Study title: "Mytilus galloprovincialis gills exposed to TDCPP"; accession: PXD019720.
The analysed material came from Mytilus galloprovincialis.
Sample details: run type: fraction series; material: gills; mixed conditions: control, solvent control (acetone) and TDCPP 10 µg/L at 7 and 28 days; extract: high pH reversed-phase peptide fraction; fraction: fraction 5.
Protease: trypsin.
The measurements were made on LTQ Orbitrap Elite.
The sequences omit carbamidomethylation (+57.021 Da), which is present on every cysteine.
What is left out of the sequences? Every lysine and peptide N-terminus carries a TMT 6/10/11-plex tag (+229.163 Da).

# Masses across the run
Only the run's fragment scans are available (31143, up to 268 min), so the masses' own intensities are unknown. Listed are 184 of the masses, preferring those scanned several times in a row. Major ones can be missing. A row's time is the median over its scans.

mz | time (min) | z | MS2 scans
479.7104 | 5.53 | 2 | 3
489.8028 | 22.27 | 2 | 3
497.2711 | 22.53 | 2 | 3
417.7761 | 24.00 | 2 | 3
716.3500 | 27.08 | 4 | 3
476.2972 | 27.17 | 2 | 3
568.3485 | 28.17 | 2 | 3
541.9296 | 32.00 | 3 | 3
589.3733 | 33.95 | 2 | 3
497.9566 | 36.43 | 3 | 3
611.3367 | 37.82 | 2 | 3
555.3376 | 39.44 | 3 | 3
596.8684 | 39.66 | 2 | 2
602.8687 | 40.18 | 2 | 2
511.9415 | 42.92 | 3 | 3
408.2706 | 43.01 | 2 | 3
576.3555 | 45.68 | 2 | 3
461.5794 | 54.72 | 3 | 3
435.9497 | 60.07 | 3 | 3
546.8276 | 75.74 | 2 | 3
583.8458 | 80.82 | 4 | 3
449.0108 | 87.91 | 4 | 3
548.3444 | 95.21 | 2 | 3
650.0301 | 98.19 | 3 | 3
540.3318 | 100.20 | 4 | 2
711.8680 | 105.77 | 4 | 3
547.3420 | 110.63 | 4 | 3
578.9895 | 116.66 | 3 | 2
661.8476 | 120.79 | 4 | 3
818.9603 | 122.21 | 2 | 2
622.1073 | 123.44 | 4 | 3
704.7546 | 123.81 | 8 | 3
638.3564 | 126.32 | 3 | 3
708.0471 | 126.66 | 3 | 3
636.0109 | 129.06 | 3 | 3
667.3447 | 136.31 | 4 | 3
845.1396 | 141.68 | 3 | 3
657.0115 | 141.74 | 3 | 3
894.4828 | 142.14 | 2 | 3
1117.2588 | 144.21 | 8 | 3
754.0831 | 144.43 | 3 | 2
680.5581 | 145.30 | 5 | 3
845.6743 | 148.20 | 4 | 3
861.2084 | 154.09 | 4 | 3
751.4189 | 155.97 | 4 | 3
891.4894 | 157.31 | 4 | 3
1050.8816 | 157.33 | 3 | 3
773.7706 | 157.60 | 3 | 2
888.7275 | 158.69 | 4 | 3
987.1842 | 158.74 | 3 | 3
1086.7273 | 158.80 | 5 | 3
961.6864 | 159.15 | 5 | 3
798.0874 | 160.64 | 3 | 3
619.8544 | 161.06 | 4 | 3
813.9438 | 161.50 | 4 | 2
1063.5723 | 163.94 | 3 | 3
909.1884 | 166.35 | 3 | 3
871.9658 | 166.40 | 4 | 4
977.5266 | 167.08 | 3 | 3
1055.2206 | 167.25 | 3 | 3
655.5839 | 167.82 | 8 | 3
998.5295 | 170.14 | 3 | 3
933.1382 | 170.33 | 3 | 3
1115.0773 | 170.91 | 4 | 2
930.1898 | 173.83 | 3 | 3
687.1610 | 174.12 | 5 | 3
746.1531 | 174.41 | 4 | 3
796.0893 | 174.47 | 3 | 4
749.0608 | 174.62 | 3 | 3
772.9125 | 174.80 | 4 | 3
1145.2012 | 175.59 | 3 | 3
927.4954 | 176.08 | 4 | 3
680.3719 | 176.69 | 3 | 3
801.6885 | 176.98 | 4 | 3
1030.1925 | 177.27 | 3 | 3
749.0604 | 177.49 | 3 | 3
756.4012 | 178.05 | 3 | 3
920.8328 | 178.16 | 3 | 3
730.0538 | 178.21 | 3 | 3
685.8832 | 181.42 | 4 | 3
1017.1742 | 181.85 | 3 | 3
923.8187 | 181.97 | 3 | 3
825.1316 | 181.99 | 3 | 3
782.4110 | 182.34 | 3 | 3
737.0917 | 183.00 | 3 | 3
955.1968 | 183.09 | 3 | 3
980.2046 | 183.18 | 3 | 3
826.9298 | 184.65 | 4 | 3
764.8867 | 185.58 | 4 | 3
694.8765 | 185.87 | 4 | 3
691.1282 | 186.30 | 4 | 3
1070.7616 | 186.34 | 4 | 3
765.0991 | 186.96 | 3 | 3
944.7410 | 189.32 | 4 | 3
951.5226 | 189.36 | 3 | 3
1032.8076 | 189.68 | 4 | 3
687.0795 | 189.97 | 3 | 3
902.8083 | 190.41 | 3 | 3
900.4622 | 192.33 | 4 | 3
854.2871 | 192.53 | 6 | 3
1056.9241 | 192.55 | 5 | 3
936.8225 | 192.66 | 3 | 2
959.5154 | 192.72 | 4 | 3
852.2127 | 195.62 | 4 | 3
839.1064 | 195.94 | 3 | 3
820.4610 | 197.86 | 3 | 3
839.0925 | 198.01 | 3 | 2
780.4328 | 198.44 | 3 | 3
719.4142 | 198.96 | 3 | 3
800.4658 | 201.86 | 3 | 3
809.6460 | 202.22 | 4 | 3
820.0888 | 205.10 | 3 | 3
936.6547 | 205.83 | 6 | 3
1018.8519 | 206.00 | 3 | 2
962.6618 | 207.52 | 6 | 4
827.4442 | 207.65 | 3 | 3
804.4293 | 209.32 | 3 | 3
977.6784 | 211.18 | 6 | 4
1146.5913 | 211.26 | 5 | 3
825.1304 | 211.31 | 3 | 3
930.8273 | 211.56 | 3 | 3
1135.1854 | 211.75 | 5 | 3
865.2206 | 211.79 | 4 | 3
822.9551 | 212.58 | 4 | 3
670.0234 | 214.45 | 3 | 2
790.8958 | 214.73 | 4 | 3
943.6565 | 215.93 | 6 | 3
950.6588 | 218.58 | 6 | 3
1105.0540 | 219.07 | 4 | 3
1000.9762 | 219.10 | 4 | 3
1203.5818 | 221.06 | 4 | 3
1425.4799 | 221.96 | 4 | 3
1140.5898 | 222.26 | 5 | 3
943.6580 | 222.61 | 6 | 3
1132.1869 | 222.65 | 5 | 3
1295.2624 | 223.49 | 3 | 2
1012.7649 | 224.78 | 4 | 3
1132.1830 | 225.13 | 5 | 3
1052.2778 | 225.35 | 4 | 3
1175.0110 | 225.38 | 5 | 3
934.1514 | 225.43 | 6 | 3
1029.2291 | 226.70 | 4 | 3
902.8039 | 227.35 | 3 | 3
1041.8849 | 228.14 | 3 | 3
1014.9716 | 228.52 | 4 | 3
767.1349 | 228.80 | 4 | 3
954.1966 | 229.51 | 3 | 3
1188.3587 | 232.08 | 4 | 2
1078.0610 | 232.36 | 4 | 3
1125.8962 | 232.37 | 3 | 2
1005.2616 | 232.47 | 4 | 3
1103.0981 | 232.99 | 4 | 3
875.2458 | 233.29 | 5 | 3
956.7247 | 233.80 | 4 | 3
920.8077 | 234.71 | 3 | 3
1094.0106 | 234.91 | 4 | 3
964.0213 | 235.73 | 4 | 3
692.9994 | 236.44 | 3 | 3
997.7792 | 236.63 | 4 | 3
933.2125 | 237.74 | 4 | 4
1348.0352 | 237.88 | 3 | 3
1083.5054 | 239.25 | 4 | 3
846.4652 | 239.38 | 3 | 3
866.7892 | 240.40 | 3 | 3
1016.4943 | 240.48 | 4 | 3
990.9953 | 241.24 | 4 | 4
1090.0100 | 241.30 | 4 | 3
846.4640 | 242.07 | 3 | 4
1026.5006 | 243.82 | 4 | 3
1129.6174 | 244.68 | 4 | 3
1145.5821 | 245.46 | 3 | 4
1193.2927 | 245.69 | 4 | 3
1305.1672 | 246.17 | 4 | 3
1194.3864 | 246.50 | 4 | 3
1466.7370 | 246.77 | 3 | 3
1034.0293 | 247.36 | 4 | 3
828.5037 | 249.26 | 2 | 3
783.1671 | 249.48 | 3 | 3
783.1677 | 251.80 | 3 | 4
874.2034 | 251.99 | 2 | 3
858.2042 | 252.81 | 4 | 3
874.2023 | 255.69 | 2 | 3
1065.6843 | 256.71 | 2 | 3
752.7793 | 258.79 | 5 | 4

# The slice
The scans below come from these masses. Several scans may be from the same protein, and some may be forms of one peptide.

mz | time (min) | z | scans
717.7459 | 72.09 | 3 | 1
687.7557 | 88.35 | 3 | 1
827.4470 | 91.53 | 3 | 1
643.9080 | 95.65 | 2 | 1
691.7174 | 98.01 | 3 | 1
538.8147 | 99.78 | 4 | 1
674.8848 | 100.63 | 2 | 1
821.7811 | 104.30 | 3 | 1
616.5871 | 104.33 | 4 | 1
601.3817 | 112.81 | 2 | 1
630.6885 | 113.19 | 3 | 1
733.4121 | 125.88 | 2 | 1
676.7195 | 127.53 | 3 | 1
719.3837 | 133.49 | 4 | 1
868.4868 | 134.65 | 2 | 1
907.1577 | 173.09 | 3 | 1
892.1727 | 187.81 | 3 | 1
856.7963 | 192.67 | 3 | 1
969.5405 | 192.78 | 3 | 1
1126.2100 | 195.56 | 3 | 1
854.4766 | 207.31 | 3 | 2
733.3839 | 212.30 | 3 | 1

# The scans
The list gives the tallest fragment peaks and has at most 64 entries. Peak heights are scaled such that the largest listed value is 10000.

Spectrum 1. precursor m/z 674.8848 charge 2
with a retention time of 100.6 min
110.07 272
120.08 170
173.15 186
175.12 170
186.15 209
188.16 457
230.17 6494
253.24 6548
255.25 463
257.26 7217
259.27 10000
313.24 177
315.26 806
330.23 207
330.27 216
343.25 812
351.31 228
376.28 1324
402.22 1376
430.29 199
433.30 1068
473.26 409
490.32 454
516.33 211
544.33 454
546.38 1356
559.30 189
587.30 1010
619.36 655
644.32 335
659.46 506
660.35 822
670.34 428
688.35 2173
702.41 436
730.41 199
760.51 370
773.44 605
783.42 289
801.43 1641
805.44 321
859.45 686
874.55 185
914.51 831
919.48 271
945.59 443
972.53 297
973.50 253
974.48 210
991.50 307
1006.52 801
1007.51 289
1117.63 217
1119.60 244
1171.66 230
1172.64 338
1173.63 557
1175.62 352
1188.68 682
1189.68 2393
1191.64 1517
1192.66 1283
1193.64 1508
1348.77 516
Proposed sequence: ISNWENK, 0.90
Protein: Dynein heavy chain, axonemal (MGAL_10B021049, A0A8B6GFB5)
Peak assignments: {"whole tag": 230.17, "y1": 376.28, "b1": 343.25, "a1": 315.26, "y6": 1006.52, "b5": 859.45, "y3": 619.36, "p": 1348.77, "y2": 490.32, "b3": 544.33, "a4": 702.41, "y4": 805.44, "y5": 919.48, "b6": 973.50, "a3": 516.33, "b4": 730.41, "b2": 430.29}
Likely interfering peptide: GDANTILGK, charge 2, m/z 673.91; its peaks: b2 402.22, y2 433.30, b3 473.26, y3 546.38, b4 587.30, y4 659.46, b5 688.35, y5 760.51, b6 801.43, y6 874.55, b7 914.51

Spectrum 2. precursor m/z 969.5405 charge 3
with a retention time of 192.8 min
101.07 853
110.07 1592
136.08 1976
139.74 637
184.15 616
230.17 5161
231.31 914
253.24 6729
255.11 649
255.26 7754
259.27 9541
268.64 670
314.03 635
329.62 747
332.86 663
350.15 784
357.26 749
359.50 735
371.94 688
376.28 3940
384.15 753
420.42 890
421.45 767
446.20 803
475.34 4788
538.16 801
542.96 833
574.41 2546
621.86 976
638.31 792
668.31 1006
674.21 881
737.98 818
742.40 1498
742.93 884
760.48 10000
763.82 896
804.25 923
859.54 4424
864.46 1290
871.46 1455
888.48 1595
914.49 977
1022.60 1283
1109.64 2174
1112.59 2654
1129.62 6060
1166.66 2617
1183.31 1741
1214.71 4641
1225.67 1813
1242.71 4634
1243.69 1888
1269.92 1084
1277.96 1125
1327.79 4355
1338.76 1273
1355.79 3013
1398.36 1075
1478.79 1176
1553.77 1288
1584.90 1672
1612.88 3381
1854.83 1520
Proposed sequence: MLREELQLLQEQGSYVGEVVK, 0.99
Protein: 26S proteasome regulatory subunit T6 (MGAL_10B071667, A0A8B6D762)
Peak assignments: {"y5": 760.48, "b7": 1129.62, "whole tag": 230.17, "y2": 475.34, "a8": 1214.71, "b8": 1242.71, "y6": 859.54, "a9": 1327.79, "y1": 376.28, "b11": 1612.88, "b9": 1355.79, "b7-NH3": 1112.59, "y9": 1166.66, "y3": 574.41, "y8": 1109.64, "Imm-Y": 136.08, "b8-NH3": 1225.67, "a11": 1584.90, "b5": 888.48, "b4-NH3": 742.40, "b5-NH3": 871.46, "y7": 1022.60, "b9-NH3": 1338.76, "b8++": 621.86, "Imm-Q": 101.07}

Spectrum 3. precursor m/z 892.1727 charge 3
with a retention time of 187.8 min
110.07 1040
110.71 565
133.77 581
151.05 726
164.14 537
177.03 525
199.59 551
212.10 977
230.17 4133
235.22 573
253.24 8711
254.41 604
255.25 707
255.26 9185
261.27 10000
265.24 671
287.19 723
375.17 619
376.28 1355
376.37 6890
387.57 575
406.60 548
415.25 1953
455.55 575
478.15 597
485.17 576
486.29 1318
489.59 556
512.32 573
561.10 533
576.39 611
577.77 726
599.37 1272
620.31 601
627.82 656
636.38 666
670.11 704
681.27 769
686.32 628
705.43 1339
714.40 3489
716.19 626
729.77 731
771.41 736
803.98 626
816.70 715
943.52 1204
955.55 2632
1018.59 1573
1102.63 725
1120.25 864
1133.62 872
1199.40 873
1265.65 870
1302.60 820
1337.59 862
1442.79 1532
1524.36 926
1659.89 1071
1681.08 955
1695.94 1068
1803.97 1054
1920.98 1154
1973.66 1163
Proposed sequence: GQALN(+0.98)GLNKWDEALESLK, 0.85; alternatively something unlisted, 0.15
Protein: peptidylprolyl isomerase (MGAL_10B030930, A0A8B6EEC5)
Peak assignments: {"whole tag": 230.17, "b5": 714.40, "b2": 415.25, "y7": 1018.59, "y1": 376.28, "y4": 705.43, "b3": 486.29, "b4": 599.37, "y8": 1133.62, "b1": 287.19, "y3": 576.39}

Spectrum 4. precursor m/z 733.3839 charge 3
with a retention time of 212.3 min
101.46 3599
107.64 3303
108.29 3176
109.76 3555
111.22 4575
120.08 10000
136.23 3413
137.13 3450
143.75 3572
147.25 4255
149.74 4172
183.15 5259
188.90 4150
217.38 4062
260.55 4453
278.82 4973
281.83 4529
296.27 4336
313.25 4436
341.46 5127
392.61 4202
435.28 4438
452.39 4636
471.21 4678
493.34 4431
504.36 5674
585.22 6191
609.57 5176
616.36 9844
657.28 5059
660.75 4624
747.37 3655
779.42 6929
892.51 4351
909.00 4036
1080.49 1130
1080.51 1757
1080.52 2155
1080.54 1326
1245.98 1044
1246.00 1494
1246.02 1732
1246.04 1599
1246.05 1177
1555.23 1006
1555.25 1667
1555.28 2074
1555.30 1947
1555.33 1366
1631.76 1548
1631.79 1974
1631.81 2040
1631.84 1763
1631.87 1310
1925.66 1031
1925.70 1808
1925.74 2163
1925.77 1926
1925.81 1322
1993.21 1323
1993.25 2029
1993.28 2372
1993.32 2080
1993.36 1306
Proposed sequence: SWLYLEPIFSSDDIQR, 0.90
Protein: Dynein heavy chain, axonemal (MGAL_10B021049, A0A8B6GFB5)
Peak assignments: {"Imm-F": 120.08, "b3": 616.36, "b4": 779.42, "b5": 892.51, "y9": 1080.54}

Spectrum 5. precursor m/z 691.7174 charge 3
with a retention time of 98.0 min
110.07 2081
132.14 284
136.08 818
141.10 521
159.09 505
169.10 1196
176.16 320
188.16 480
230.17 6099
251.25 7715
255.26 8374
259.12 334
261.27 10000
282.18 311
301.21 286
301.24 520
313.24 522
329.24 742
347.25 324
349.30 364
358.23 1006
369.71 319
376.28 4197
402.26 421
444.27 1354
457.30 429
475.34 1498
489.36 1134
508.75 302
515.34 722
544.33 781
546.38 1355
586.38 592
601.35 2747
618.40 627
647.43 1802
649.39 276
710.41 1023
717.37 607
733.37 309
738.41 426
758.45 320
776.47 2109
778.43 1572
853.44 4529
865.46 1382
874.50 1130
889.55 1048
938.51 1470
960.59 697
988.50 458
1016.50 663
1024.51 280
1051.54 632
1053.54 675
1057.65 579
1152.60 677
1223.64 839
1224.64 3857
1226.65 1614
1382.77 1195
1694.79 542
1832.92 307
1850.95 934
Proposed sequence: QVSGHDYPAIETAVK, 0.99
Protein: threonine--tRNA ligase (MGAL_10B042601, A0A8B6C556)
Peak assignments: {"whole tag": 230.17, "b6": 853.44, "y1": 376.28, "b4": 601.35, "y5": 776.47, "Imm-H": 110.07, "y4": 647.43, "y2": 475.34, "y3": 546.38, "y6": 889.55, "a5": 710.41, "b1": 358.23, "Imm-Y": 136.08, "b3": 544.33, "y7": 960.59, "b7": 1016.50, "y8": 1057.65, "a7": 988.50, "b2": 457.30, "b5": 738.41, "y5-H2O": 758.45, "b5++": 369.71, "PAI internal": 282.18, "b7++": 508.75}

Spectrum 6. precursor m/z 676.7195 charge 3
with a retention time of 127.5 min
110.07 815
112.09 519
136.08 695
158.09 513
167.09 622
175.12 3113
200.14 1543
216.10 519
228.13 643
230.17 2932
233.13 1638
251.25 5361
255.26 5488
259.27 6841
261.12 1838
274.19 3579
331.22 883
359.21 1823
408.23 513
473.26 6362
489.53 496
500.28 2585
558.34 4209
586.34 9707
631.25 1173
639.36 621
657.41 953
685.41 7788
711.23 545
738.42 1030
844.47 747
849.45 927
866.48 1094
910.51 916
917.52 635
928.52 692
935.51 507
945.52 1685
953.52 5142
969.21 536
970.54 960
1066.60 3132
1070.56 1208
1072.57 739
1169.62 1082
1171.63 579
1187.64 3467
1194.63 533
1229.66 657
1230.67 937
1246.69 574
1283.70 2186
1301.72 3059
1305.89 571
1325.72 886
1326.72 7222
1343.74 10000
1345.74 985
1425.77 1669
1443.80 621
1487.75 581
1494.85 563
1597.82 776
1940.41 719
Proposed sequence: ENIVPYISQVRPEVR, 0.99
Protein: Uncharacterized protein (MGAL_10B024005, A0A8B6BG88)
Peak assignments: {"y11": 1343.74, "b3": 586.34, "b4": 685.41, "y11-NH3": 1326.72, "b2": 473.26, "y8-NH3": 953.52, "a3": 558.34, "y2": 274.19, "y9-NH3": 1066.60, "y1": 175.12, "whole tag": 230.17, "y4": 500.28, "PY internal": 261.12, "b1": 359.21, "b6": 945.52, "y12-NH3": 1425.77, "PY-CO internal": 233.13, "NI-CO internal": 200.14, "y7-NH3": 866.48, "y6-NH3": 738.42, "y8": 970.54, "a4": 657.41, "y10-NH3 isotope": 1230.67, "y11-H2O": 1325.72, "a1": 331.22, "Imm-Y": 136.08, "y10-NH3": 1229.66, "NI internal": 228.13, "a6": 917.52, "y5-NH3": 639.36, "y10": 1246.69, "Imm-R-NH3": 112.09, "SQ internal": 216.10, "y1-NH3": 158.09}

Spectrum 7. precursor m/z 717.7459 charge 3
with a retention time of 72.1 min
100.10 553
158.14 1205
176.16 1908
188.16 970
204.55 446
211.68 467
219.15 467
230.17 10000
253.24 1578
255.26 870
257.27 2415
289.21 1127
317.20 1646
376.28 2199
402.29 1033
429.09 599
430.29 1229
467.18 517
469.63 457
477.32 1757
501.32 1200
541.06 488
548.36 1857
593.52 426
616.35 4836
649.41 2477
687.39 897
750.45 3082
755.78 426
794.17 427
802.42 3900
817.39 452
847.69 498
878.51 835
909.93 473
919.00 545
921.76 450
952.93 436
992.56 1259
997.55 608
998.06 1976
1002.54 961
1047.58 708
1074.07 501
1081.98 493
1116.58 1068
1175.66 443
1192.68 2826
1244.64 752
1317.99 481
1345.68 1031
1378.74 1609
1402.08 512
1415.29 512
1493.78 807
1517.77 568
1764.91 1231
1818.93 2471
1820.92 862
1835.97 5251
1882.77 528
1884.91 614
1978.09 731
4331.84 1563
Proposed sequence: not identified

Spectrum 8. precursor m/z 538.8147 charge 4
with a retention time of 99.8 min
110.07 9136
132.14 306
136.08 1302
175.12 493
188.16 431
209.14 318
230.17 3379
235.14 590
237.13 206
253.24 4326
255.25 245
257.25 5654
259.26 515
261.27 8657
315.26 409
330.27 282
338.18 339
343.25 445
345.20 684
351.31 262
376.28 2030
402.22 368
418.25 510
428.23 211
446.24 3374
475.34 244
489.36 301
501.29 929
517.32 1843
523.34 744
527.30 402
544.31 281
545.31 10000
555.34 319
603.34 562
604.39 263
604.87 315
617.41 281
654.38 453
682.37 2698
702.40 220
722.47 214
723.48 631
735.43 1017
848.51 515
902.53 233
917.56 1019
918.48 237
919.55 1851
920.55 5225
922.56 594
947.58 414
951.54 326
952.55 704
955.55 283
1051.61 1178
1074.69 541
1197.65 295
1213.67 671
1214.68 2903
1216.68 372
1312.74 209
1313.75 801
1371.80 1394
Proposed sequence: DTVHVYVNDKFK, 0.99
Protein: Galectin (MGAL_10B009328, A0A8B6G7F6)
Peak assignments: {"b3": 545.31, "Imm-H": 110.07, "whole tag": 230.17, "b2": 446.24, "b4": 682.37, "y1": 376.28, "a3": 517.32, "y7": 1371.80, "Imm-Y": 136.08, "y2": 523.34, "b1": 345.20, "a2": 418.25, "a4": 654.38, "b3-H2O": 527.30, "TVH internal": 338.18, "y5++": 555.34, "VH-CO internal": 209.14, "y6++": 604.87, "b2-H2O": 428.23, "VH internal": 237.13}

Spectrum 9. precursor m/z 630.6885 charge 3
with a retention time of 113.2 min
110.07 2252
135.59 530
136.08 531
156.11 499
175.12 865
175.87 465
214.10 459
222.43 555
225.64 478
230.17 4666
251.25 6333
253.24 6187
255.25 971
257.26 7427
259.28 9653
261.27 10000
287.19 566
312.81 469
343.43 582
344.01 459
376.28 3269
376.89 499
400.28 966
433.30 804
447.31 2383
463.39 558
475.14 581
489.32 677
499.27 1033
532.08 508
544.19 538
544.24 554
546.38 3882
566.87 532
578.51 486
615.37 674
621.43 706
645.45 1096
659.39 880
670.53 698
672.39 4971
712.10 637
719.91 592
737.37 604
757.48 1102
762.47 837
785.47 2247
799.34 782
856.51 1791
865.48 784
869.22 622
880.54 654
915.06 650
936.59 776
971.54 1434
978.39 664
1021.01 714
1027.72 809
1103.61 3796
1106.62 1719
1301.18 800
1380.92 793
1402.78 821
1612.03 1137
Proposed sequence: GISQGLADNCVVAK, 0.99
Protein: threonine--tRNA ligase (MGAL_10B042601, A0A8B6C556)
Peak assignments: {"b5": 672.39, "whole tag": 230.17, "y3": 546.38, "y1": 376.28, "y2": 447.31, "b6": 785.47, "b7": 856.51, "b8": 971.54, "a6": 757.48, "y4": 645.45, "b2": 400.28, "b4": 615.37, "b1": 287.19}

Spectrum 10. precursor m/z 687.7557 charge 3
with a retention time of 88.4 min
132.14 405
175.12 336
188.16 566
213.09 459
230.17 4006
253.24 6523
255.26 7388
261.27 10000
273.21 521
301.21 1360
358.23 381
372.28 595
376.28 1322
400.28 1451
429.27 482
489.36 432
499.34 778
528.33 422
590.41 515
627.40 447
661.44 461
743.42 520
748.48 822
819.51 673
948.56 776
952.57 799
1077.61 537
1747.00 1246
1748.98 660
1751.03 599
Proposed sequence: AVVQKEEASATIK, 0.99
Protein: Dynein heavy chain, axonemal (MGAL_10B021049, A0A8B6GFB5)
Peak assignments: {"whole tag": 230.17, "b2": 400.28, "b1": 301.21, "y1": 376.28, "y5": 748.48, "b3": 499.34, "y7": 948.56, "y6": 819.51, "a2": 372.28, "y8": 1077.61, "a1": 273.21, "y3": 590.41, "y4": 661.44, "b4": 627.40, "y2": 489.36}

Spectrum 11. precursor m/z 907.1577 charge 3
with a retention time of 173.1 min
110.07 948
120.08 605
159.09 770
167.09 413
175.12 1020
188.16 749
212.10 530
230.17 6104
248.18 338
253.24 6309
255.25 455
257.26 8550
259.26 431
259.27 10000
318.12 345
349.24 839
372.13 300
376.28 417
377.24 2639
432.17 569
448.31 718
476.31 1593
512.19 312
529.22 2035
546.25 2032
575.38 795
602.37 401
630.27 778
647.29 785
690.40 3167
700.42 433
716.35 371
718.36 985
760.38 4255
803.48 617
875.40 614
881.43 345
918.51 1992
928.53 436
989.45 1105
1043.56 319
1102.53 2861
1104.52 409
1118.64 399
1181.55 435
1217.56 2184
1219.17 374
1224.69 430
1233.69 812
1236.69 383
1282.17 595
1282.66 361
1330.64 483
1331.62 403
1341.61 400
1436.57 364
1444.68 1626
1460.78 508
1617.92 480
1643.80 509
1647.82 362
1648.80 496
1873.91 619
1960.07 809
Proposed sequence: FVVDLDKNIDINDITPNCR, 0.99
Protein: 26S proteasome regulatory subunit T6 (MGAL_10B071667, A0A8B6D762)
Peak assignments: {"whole tag": 230.17, "y6": 760.38, "b4": 690.40, "y9": 1102.53, "b1": 377.24, "y10": 1217.56, "y4-NH3": 529.22, "y4": 546.25, "b6": 918.51, "y12": 1444.68, "b2": 476.31, "y8": 989.45, "y1": 175.12, "a1": 349.24, "b13": 1960.07, "b3": 575.38, "y5": 647.29, "y5-NH3": 630.27, "a2": 448.31, "b5": 803.48, "y7": 875.40, "Imm-F": 120.08, "y3-NH3": 432.17, "PN internal": 212.10, "y11": 1330.64, "b10": 1617.92, "LDKN internal": 700.42, "y2-NH3": 318.12, "PNC internal": 372.13}

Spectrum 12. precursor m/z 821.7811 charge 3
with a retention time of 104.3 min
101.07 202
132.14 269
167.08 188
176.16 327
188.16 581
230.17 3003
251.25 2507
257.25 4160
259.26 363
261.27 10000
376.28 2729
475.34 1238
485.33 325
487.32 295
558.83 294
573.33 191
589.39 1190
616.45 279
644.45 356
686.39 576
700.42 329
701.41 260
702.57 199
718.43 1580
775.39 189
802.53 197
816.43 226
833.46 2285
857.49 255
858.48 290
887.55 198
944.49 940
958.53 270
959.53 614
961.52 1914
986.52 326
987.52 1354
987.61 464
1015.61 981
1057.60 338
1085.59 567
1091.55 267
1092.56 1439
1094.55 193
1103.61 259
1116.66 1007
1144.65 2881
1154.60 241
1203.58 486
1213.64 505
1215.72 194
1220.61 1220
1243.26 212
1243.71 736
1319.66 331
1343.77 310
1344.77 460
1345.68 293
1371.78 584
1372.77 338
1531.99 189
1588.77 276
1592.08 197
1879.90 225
Proposed sequence: GKWGQEVQMQDENVK, 0.99
Protein: Galectin (MGAL_10B009328, A0A8B6G7F6)
Peak assignments: {"whole tag": 230.17, "b6": 1144.65, "y1": 376.28, "y5": 833.46, "y6": 961.52, "y4": 718.43, "y7": 1092.56, "y2": 475.34, "y8": 1220.61, "y3": 589.39, "a6": 1116.66, "b5": 1015.61, "y6-NH3": 944.49, "b7": 1243.71, "b8": 1371.78, "b8++": 686.39, "y8-NH3": 1203.58, "a5": 987.61, "a8 isotope": 1344.77, "b2": 644.45, "y4-H2O": 700.42, "a8": 1343.77, "a2": 616.45, "y4-NH3": 701.41, "y5-NH3": 816.43, "Imm-Q": 101.07, "b4": 887.55, "a3": 802.53, "a7": 1215.72}

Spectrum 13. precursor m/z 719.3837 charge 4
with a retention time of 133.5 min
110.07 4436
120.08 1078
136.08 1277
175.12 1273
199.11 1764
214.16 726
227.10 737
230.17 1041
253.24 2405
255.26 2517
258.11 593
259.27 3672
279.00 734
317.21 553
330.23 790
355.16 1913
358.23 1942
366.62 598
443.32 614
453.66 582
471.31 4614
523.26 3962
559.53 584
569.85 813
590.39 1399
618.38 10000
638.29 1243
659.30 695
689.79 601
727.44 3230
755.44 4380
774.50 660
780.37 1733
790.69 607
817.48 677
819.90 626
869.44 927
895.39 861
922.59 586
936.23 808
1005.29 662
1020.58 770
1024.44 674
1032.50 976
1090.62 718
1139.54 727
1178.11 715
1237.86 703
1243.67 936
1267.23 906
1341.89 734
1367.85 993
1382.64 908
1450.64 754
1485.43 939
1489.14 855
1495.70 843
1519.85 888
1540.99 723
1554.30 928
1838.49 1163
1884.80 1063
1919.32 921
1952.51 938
Proposed sequence: no reliable match

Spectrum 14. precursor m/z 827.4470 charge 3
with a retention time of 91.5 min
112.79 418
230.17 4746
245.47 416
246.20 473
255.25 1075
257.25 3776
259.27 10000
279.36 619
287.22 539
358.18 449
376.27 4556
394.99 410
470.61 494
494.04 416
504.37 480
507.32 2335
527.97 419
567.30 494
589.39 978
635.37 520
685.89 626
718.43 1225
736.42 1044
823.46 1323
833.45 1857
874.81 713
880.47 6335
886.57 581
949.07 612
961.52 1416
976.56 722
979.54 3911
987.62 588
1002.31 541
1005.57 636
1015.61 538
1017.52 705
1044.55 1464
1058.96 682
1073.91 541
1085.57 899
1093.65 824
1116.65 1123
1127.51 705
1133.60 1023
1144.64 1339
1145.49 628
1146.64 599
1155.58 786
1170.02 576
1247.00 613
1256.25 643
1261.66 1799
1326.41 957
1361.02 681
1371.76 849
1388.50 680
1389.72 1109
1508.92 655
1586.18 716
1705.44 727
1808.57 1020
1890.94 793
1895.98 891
Proposed sequence: GKWGQEVQM(+15.99)QDENVK with an M+1 precursor, 0.99
Protein: Galectin (MGAL_10B009328, A0A8B6G7F6)
Peak assignments: {"whole tag": 230.17, "y1": 376.27, "y5": 833.45, "y7-CH4SO": 1044.55, "y6": 961.52, "b6": 1144.64, "y4": 718.43, "a6": 1116.65, "y3": 589.39, "b8": 1371.76, "b12": 1890.94, "b5": 1015.61}

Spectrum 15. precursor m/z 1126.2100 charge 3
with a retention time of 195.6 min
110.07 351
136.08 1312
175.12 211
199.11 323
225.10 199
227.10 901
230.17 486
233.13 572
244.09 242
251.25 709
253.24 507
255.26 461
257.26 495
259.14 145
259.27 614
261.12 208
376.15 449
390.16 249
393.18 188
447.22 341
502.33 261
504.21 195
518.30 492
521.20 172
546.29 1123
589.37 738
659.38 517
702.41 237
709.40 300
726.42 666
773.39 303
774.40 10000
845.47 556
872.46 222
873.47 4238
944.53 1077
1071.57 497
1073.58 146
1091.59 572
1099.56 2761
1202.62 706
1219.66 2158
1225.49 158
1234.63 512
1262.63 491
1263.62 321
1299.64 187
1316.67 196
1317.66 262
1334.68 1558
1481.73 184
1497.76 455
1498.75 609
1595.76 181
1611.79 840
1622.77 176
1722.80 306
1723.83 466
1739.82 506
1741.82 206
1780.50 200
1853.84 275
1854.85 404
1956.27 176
Proposed sequence: GCVLDVPEYPYDQNYDQFAFHSLLTR, 0.99
Protein: Dynein heavy chain, axonemal (MGAL_10B021049, A0A8B6GFB5)
Peak assignments: {"b5": 774.40, "b6": 873.47, "b8": 1099.56, "y10": 1219.66, "y11": 1334.68, "Imm-Y": 136.08, "b3": 546.29, "y8": 944.53, "PE internal": 227.10, "y13": 1611.79, "y5": 589.37, "y10-NH3": 1202.62, "y6": 726.42, "y9": 1091.59, "YP-CO internal": 233.13, "a6": 845.47, "b4": 659.38, "a9": 1234.63, "a8": 1071.57, "a3": 518.30, "b9": 1262.63, "whole tag": 230.17, "y12": 1497.76, "PYD internal": 376.15, "Imm-H": 110.07, "b2": 447.22, "PE-CO internal": 199.11, "y6-NH3": 709.40, "y11-NH3": 1317.66, "y4": 502.33, "PEY internal": 390.16, "DQ internal": 244.09, "y1": 175.12, "YP internal": 261.12, "HS internal": 225.10, "y11-H2O": 1316.67, "PYDQ internal": 504.21, "YDQN internal": 521.20, "y9-H2O": 1073.58, "y2-NH3": 259.14}

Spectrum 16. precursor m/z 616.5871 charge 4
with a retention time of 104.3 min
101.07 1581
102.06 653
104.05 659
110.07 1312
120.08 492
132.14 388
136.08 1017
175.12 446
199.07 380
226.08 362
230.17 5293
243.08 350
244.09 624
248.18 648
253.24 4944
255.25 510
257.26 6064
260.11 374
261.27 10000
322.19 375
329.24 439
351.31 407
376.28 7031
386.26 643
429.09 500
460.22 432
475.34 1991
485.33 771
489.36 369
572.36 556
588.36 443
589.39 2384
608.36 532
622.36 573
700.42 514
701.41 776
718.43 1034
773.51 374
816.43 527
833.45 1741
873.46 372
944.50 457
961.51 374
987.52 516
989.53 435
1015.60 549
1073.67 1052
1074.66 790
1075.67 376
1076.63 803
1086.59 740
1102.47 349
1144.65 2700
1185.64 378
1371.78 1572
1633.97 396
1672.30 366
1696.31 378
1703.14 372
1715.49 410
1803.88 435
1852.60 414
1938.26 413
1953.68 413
Same neutral mass as scan 12, at another charge and at about the same time. Shared peaks include scan 12's b6, b8, y1, y2, y3, y4, y5 and y6.
Proposed sequence: GKWGQEVQMQDENVK, 0.99
Protein: Galectin (MGAL_10B009328, A0A8B6G7F6)
Peak assignments: {"y1": 376.28, "whole tag": 230.17, "b6": 1144.65, "y3": 589.39, "y2": 475.34, "y5": 833.45, "Imm-Q": 101.07, "b8": 1371.78, "y4": 718.43, "y4-NH3": 701.41, "Imm-M": 104.05, "Imm-E": 102.06, "b7++": 622.36, "y3-NH3": 572.36, "b5": 1015.60, "y5-NH3": 816.43, "y4-H2O": 700.42, "y6-NH3": 944.50, "y6": 961.51, "b11++": 873.46}

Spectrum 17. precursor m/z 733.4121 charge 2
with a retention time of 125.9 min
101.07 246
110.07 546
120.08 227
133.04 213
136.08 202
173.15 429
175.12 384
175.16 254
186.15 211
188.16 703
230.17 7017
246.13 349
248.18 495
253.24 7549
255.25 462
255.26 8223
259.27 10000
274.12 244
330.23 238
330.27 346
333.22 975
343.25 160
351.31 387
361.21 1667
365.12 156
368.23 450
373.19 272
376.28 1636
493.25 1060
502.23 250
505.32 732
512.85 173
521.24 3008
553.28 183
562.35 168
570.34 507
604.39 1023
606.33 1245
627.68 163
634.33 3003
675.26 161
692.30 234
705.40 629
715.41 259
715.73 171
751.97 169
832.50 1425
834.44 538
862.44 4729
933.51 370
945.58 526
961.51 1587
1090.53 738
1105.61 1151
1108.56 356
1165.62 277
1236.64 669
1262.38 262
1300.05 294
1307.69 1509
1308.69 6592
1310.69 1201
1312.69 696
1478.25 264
Proposed sequence: MCLVEVEK, 0.99
Protein: NADH-ubiquinone oxidoreductase 75 kDa subunit, mitochondrial (MGAL_10B061494, A0A8B6H6W6)
Peak assignments: {"whole tag": 230.17, "b5": 862.44, "b2": 521.24, "b3": 634.33, "b1": 361.21, "y1": 376.28, "b6": 961.51, "y5": 832.50, "a3": 606.33, "y7": 1105.61, "a2": 493.25, "y3": 604.39, "a1": 333.22, "y2": 505.32, "a5": 834.44, "y6": 945.58, "a6": 933.51, "CLV internal": 373.19, "y4-H2O": 715.41, "CLVE internal": 502.23, "Imm-C(cam)": 133.04}

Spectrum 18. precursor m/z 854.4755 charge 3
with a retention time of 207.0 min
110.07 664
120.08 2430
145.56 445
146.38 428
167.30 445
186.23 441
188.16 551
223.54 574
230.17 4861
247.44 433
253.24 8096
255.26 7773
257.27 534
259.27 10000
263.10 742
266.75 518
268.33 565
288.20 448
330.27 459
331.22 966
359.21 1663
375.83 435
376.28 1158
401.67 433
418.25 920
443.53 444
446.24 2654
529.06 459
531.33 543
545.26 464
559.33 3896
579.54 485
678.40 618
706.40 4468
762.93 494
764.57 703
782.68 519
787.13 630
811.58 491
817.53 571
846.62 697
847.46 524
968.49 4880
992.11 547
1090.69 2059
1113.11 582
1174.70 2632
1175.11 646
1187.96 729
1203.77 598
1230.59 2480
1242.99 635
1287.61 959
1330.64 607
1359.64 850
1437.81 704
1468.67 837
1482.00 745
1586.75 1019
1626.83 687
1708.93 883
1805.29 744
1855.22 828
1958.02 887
Proposed sequence: ESLFFDFDGAIDELKK, 0.99
Protein: VWFA domain-containing protein (MGAL_10B041648, A0A8B6HQZ2)
Peak assignments: {"b6": 968.49, "whole tag": 230.17, "b4": 706.40, "b3": 559.33, "b2": 446.24, "b8": 1230.59, "Imm-F": 120.08, "y5": 1090.69, "b1": 359.21, "y1": 376.28, "b12": 1586.75, "a1": 331.22, "b9": 1287.61, "a2": 418.25, "y11": 1708.93, "y3": 846.62, "a4": 678.40, "y6": 1203.77, "a3": 531.33}

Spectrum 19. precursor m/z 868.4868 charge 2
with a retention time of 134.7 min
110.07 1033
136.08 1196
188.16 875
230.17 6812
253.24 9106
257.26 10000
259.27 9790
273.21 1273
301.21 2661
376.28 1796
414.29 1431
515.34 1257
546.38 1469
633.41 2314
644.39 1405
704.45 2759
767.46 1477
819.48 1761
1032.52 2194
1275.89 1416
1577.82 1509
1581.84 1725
Proposed sequence: ALTECLDASGLK, 0.99
Protein: threonine--tRNA ligase (MGAL_10B042601, A0A8B6C556)
Peak assignments: {"whole tag": 230.17, "y5": 704.45, "b1": 301.21, "y4": 633.41, "b7": 1032.52, "y1": 376.28, "y6": 819.48, "y3": 546.38, "b2": 414.29, "b4": 644.39, "a1": 273.21, "b3": 515.34}

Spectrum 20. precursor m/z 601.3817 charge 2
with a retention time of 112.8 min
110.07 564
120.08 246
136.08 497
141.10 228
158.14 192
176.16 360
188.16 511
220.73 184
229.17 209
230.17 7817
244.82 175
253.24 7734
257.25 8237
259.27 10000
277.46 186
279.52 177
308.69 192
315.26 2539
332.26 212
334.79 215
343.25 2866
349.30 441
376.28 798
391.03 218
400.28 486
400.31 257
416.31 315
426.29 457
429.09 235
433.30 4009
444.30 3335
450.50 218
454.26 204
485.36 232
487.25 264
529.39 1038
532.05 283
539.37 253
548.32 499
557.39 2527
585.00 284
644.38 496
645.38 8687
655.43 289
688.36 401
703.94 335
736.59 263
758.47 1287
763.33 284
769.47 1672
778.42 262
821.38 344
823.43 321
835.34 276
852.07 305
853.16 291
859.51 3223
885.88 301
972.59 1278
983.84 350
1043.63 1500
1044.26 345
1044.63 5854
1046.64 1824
Proposed sequence: ITLPDGK, 0.99
Protein: threonine--tRNA ligase (MGAL_10B042601, A0A8B6C556)
Peak assignments: {"y4": 645.38, "whole tag": 230.17, "y2": 433.30, "b2": 444.30, "y6": 859.51, "b1": 343.25, "a1": 315.26, "b3": 557.39, "b5": 769.47, "y5": 758.47, "a3": 529.39, "y1": 376.28, "y3": 548.32, "b2-H2O": 426.29, "a2": 416.31, "b3-H2O": 539.37}

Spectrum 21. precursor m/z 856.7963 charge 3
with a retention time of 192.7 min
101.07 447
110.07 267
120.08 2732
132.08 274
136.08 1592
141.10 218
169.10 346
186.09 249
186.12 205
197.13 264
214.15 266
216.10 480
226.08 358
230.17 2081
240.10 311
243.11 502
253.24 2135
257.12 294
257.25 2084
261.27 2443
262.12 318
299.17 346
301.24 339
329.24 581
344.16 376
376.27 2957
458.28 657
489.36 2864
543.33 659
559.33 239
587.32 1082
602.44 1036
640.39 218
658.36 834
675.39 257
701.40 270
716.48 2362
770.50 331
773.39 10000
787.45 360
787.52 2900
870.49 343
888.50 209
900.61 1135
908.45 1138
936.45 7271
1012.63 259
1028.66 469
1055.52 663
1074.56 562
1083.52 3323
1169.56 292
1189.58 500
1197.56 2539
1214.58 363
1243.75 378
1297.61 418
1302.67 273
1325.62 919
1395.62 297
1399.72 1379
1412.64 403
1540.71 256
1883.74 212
Proposed sequence: VEEAN(+0.98)YFNQSQQLANLLK, 0.99
Protein: NADH-ubiquinone oxidoreductase 75 kDa subunit, mitochondrial (MGAL_10B061494, A0A8B6H6W6)
Peak assignments: {"b5": 773.39, "b6": 936.45, "b7": 1083.52, "y1": 376.27, "y5": 787.52, "y2": 489.36, "Imm-F": 120.08, "b8": 1197.56, "y4": 716.48, "whole tag": 230.17, "Imm-Y": 136.08, "a6": 908.45, "y6": 900.61, "b3": 587.32, "y3": 602.44, "b9": 1325.62, "b4": 658.36, "a7": 1055.52, "b2": 458.28, "b1": 329.24, "NQ internal": 243.11, "QS internal": 216.10, "y7": 1028.66, "Imm-Q": 101.07, "a9": 1297.61, "b10": 1412.64, "y9": 1243.75, "QSQ internal": 344.16, "LAN internal": 299.17, "a1": 301.24, "y5-NH3": 770.50, "FN internal": 262.12, "b10-NH3": 1395.62, "QQ internal": 257.12, "a8": 1169.56, "b11": 1540.71, "AN internal": 186.09, "a3": 559.33}

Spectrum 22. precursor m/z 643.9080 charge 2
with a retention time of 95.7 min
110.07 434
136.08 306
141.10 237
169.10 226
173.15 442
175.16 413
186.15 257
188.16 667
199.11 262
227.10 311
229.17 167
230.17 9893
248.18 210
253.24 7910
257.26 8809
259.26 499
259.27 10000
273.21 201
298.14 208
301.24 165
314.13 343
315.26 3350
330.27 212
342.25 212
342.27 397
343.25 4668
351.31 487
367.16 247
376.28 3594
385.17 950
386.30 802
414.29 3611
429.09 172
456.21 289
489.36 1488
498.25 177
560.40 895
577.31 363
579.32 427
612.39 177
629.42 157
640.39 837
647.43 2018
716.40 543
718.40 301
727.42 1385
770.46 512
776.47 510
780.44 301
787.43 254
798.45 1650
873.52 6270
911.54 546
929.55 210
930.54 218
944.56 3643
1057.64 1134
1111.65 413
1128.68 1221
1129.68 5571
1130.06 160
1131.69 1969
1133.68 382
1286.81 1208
Proposed sequence: IAPESAIK, 0.99
Protein: Solute carrier family 25 (Mitochondrial phosphate transporter), member 23/24/25/41 (MGAL_10B016271, A0A8B6GJA5)
Peak assignments: {"whole tag": 230.17, "y6": 873.52, "b1": 343.25, "y7": 944.56, "b2": 414.29, "y1": 376.28, "a1": 315.26, "y4": 647.43, "b6": 798.45, "y2": 489.36, "b5": 727.42, "p": 1286.81, "APES internal": 385.17, "y3": 560.40, "b4": 640.39, "a2": 386.30, "b7": 911.54, "a6": 770.46, "y5": 776.47, "PES internal": 314.13, "b6-H2O": 780.44, "APE internal": 298.14, "PESAI internal": 498.25, "a4": 612.39, "y4-H2O": 629.42}

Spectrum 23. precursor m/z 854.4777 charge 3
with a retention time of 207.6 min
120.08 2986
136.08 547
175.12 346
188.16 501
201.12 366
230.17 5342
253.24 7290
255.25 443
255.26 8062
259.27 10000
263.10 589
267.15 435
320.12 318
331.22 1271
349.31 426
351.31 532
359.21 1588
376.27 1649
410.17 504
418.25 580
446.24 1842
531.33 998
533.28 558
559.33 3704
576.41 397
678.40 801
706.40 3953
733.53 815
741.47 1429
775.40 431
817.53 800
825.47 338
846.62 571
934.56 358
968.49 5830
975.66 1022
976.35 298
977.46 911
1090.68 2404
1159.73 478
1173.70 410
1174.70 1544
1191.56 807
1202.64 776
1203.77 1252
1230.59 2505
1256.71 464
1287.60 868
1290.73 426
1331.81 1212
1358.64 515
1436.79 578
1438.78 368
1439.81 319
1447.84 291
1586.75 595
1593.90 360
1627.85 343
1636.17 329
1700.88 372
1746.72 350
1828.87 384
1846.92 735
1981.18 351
Same precursor as scan 18. The peaks in common include that scan's b6, b8, b9, b12, y1, y3, y5 and y6.
Proposed sequence: ESLFFDFDGAIDELKK, 0.99
Protein: VWFA domain-containing protein (MGAL_10B041648, A0A8B6HQZ2)
Peak assignments: {"b6": 968.49, "whole tag": 230.17, "b4": 706.40, "b3": 559.33, "Imm-F": 120.08, "b8": 1230.59, "y5": 1090.68, "b2": 446.24, "y1": 376.27, "b1": 359.21, "a1": 331.22, "y6": 1203.77, "y8": 1331.81, "y4": 975.66, "a3": 531.33, "b9": 1287.60, "y2": 733.53, "a4": 678.40, "b12": 1586.75, "FD internal": 263.10, "a2": 418.25, "y3": 846.62, "b10": 1358.64, "FFD internal": 410.17, "b14": 1828.87, "SL internal": 201.12, "FDG internal": 320.12}

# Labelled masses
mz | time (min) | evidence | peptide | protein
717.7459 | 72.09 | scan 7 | unassigned | -
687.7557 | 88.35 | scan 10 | AVVQKEEASATIK | Dynein heavy chain, axonemal (A0A8B6GFB5)
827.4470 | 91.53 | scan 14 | GKWGQEVQM(+15.99)QDENVK with an M+1 precursor | Galectin (A0A8B6G7F6)
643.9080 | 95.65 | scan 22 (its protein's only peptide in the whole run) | IAPESAIK | Solute carrier family 25 (Mitochondrial phosphate transporter), member 23/24/25/41 (A0A8B6GJA5) (rests on one peptide)
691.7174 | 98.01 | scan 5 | QVSGHDYPAIETAVK | threonine--tRNA ligase (A0A8B6C556)
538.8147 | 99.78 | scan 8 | DTVHVYVNDKFK | Galectin (A0A8B6G7F6)
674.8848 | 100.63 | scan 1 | ISNWENK | Dynein heavy chain, axonemal (A0A8B6GFB5)
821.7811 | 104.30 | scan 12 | GKWGQEVQMQDENVK | Galectin (A0A8B6G7F6)
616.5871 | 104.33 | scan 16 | GKWGQEVQMQDENVK | Galectin (A0A8B6G7F6)
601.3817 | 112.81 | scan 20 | ITLPDGK | threonine--tRNA ligase (A0A8B6C556)
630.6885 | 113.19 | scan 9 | GISQGLADNCVVAK | threonine--tRNA ligase (A0A8B6C556)
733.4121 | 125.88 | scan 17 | MCLVEVEK | NADH-ubiquinone oxidoreductase 75 kDa subunit, mitochondrial (A0A8B6H6W6)
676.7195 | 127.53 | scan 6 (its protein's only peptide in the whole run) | ENIVPYISQVRPEVR | Uncharacterized protein (A0A8B6BG88) (rests on one peptide)
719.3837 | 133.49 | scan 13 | unassigned | -
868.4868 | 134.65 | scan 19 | ALTECLDASGLK | threonine--tRNA ligase (A0A8B6C556)
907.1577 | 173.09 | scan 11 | FVVDLDKNIDINDITPNCR | 26S proteasome regulatory subunit T6 (A0A8B6D762)
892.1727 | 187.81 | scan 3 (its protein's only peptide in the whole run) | GQALN(+0.98)GLNKWDEALESLK | peptidylprolyl isomerase (A0A8B6EEC5) (rests on one peptide)
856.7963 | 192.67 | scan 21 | VEEAN(+0.98)YFNQSQQLANLLK | NADH-ubiquinone oxidoreductase 75 kDa subunit, mitochondrial (A0A8B6H6W6)
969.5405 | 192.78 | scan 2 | MLREELQLLQEQGSYVGEVVK | 26S proteasome regulatory subunit T6 (A0A8B6D762)
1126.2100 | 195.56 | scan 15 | GCVLDVPEYPYDQNYDQFAFHSLLTR | Dynein heavy chain, axonemal (A0A8B6GFB5)
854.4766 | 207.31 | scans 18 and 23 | ESLFFDFDGAIDELKK | VWFA domain-containing protein (A0A8B6HQZ2)
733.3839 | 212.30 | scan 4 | SWLYLEPIFSSDDIQR | Dynein heavy chain, axonemal (A0A8B6GFB5)

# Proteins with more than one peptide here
- Scans 1, 4, 10 and 15: 4 peptides of Dynein heavy chain, axonemal (MGAL_10B021049, A0A8B6GFB5). These scans cover residues 426-451, 1165-1171, 1188-1203 and 2838-2850 of its 3088 residues.
- Scans 2 and 11: 2 peptides of 26S proteasome regulatory subunit T6 (MGAL_10B071667, A0A8B6D762). These scans cover residues 69-89 and 106-124 of its 284 residues.
- Scans 5, 9, 19 and 20: 4 peptides of threonine--tRNA ligase (MGAL_10B042601, A0A8B6C556). These scans cover residues 91-97, 114-127, 199-213 and 524-535 of its 728 residues.
- Scans 8, 12, 14 and 16: 2 peptides of Galectin (MGAL_10B009328, A0A8B6G7F6). These scans cover residues 94-108 and 126-137 of its 164 residues.
- Scans 17 and 21: 2 peptides of NADH-ubiquinone oxidoreductase 75 kDa subunit, mitochondrial (MGAL_10B061494, A0A8B6H6W6). These scans cover residues 113-120 and 753-770 of its 816 residues.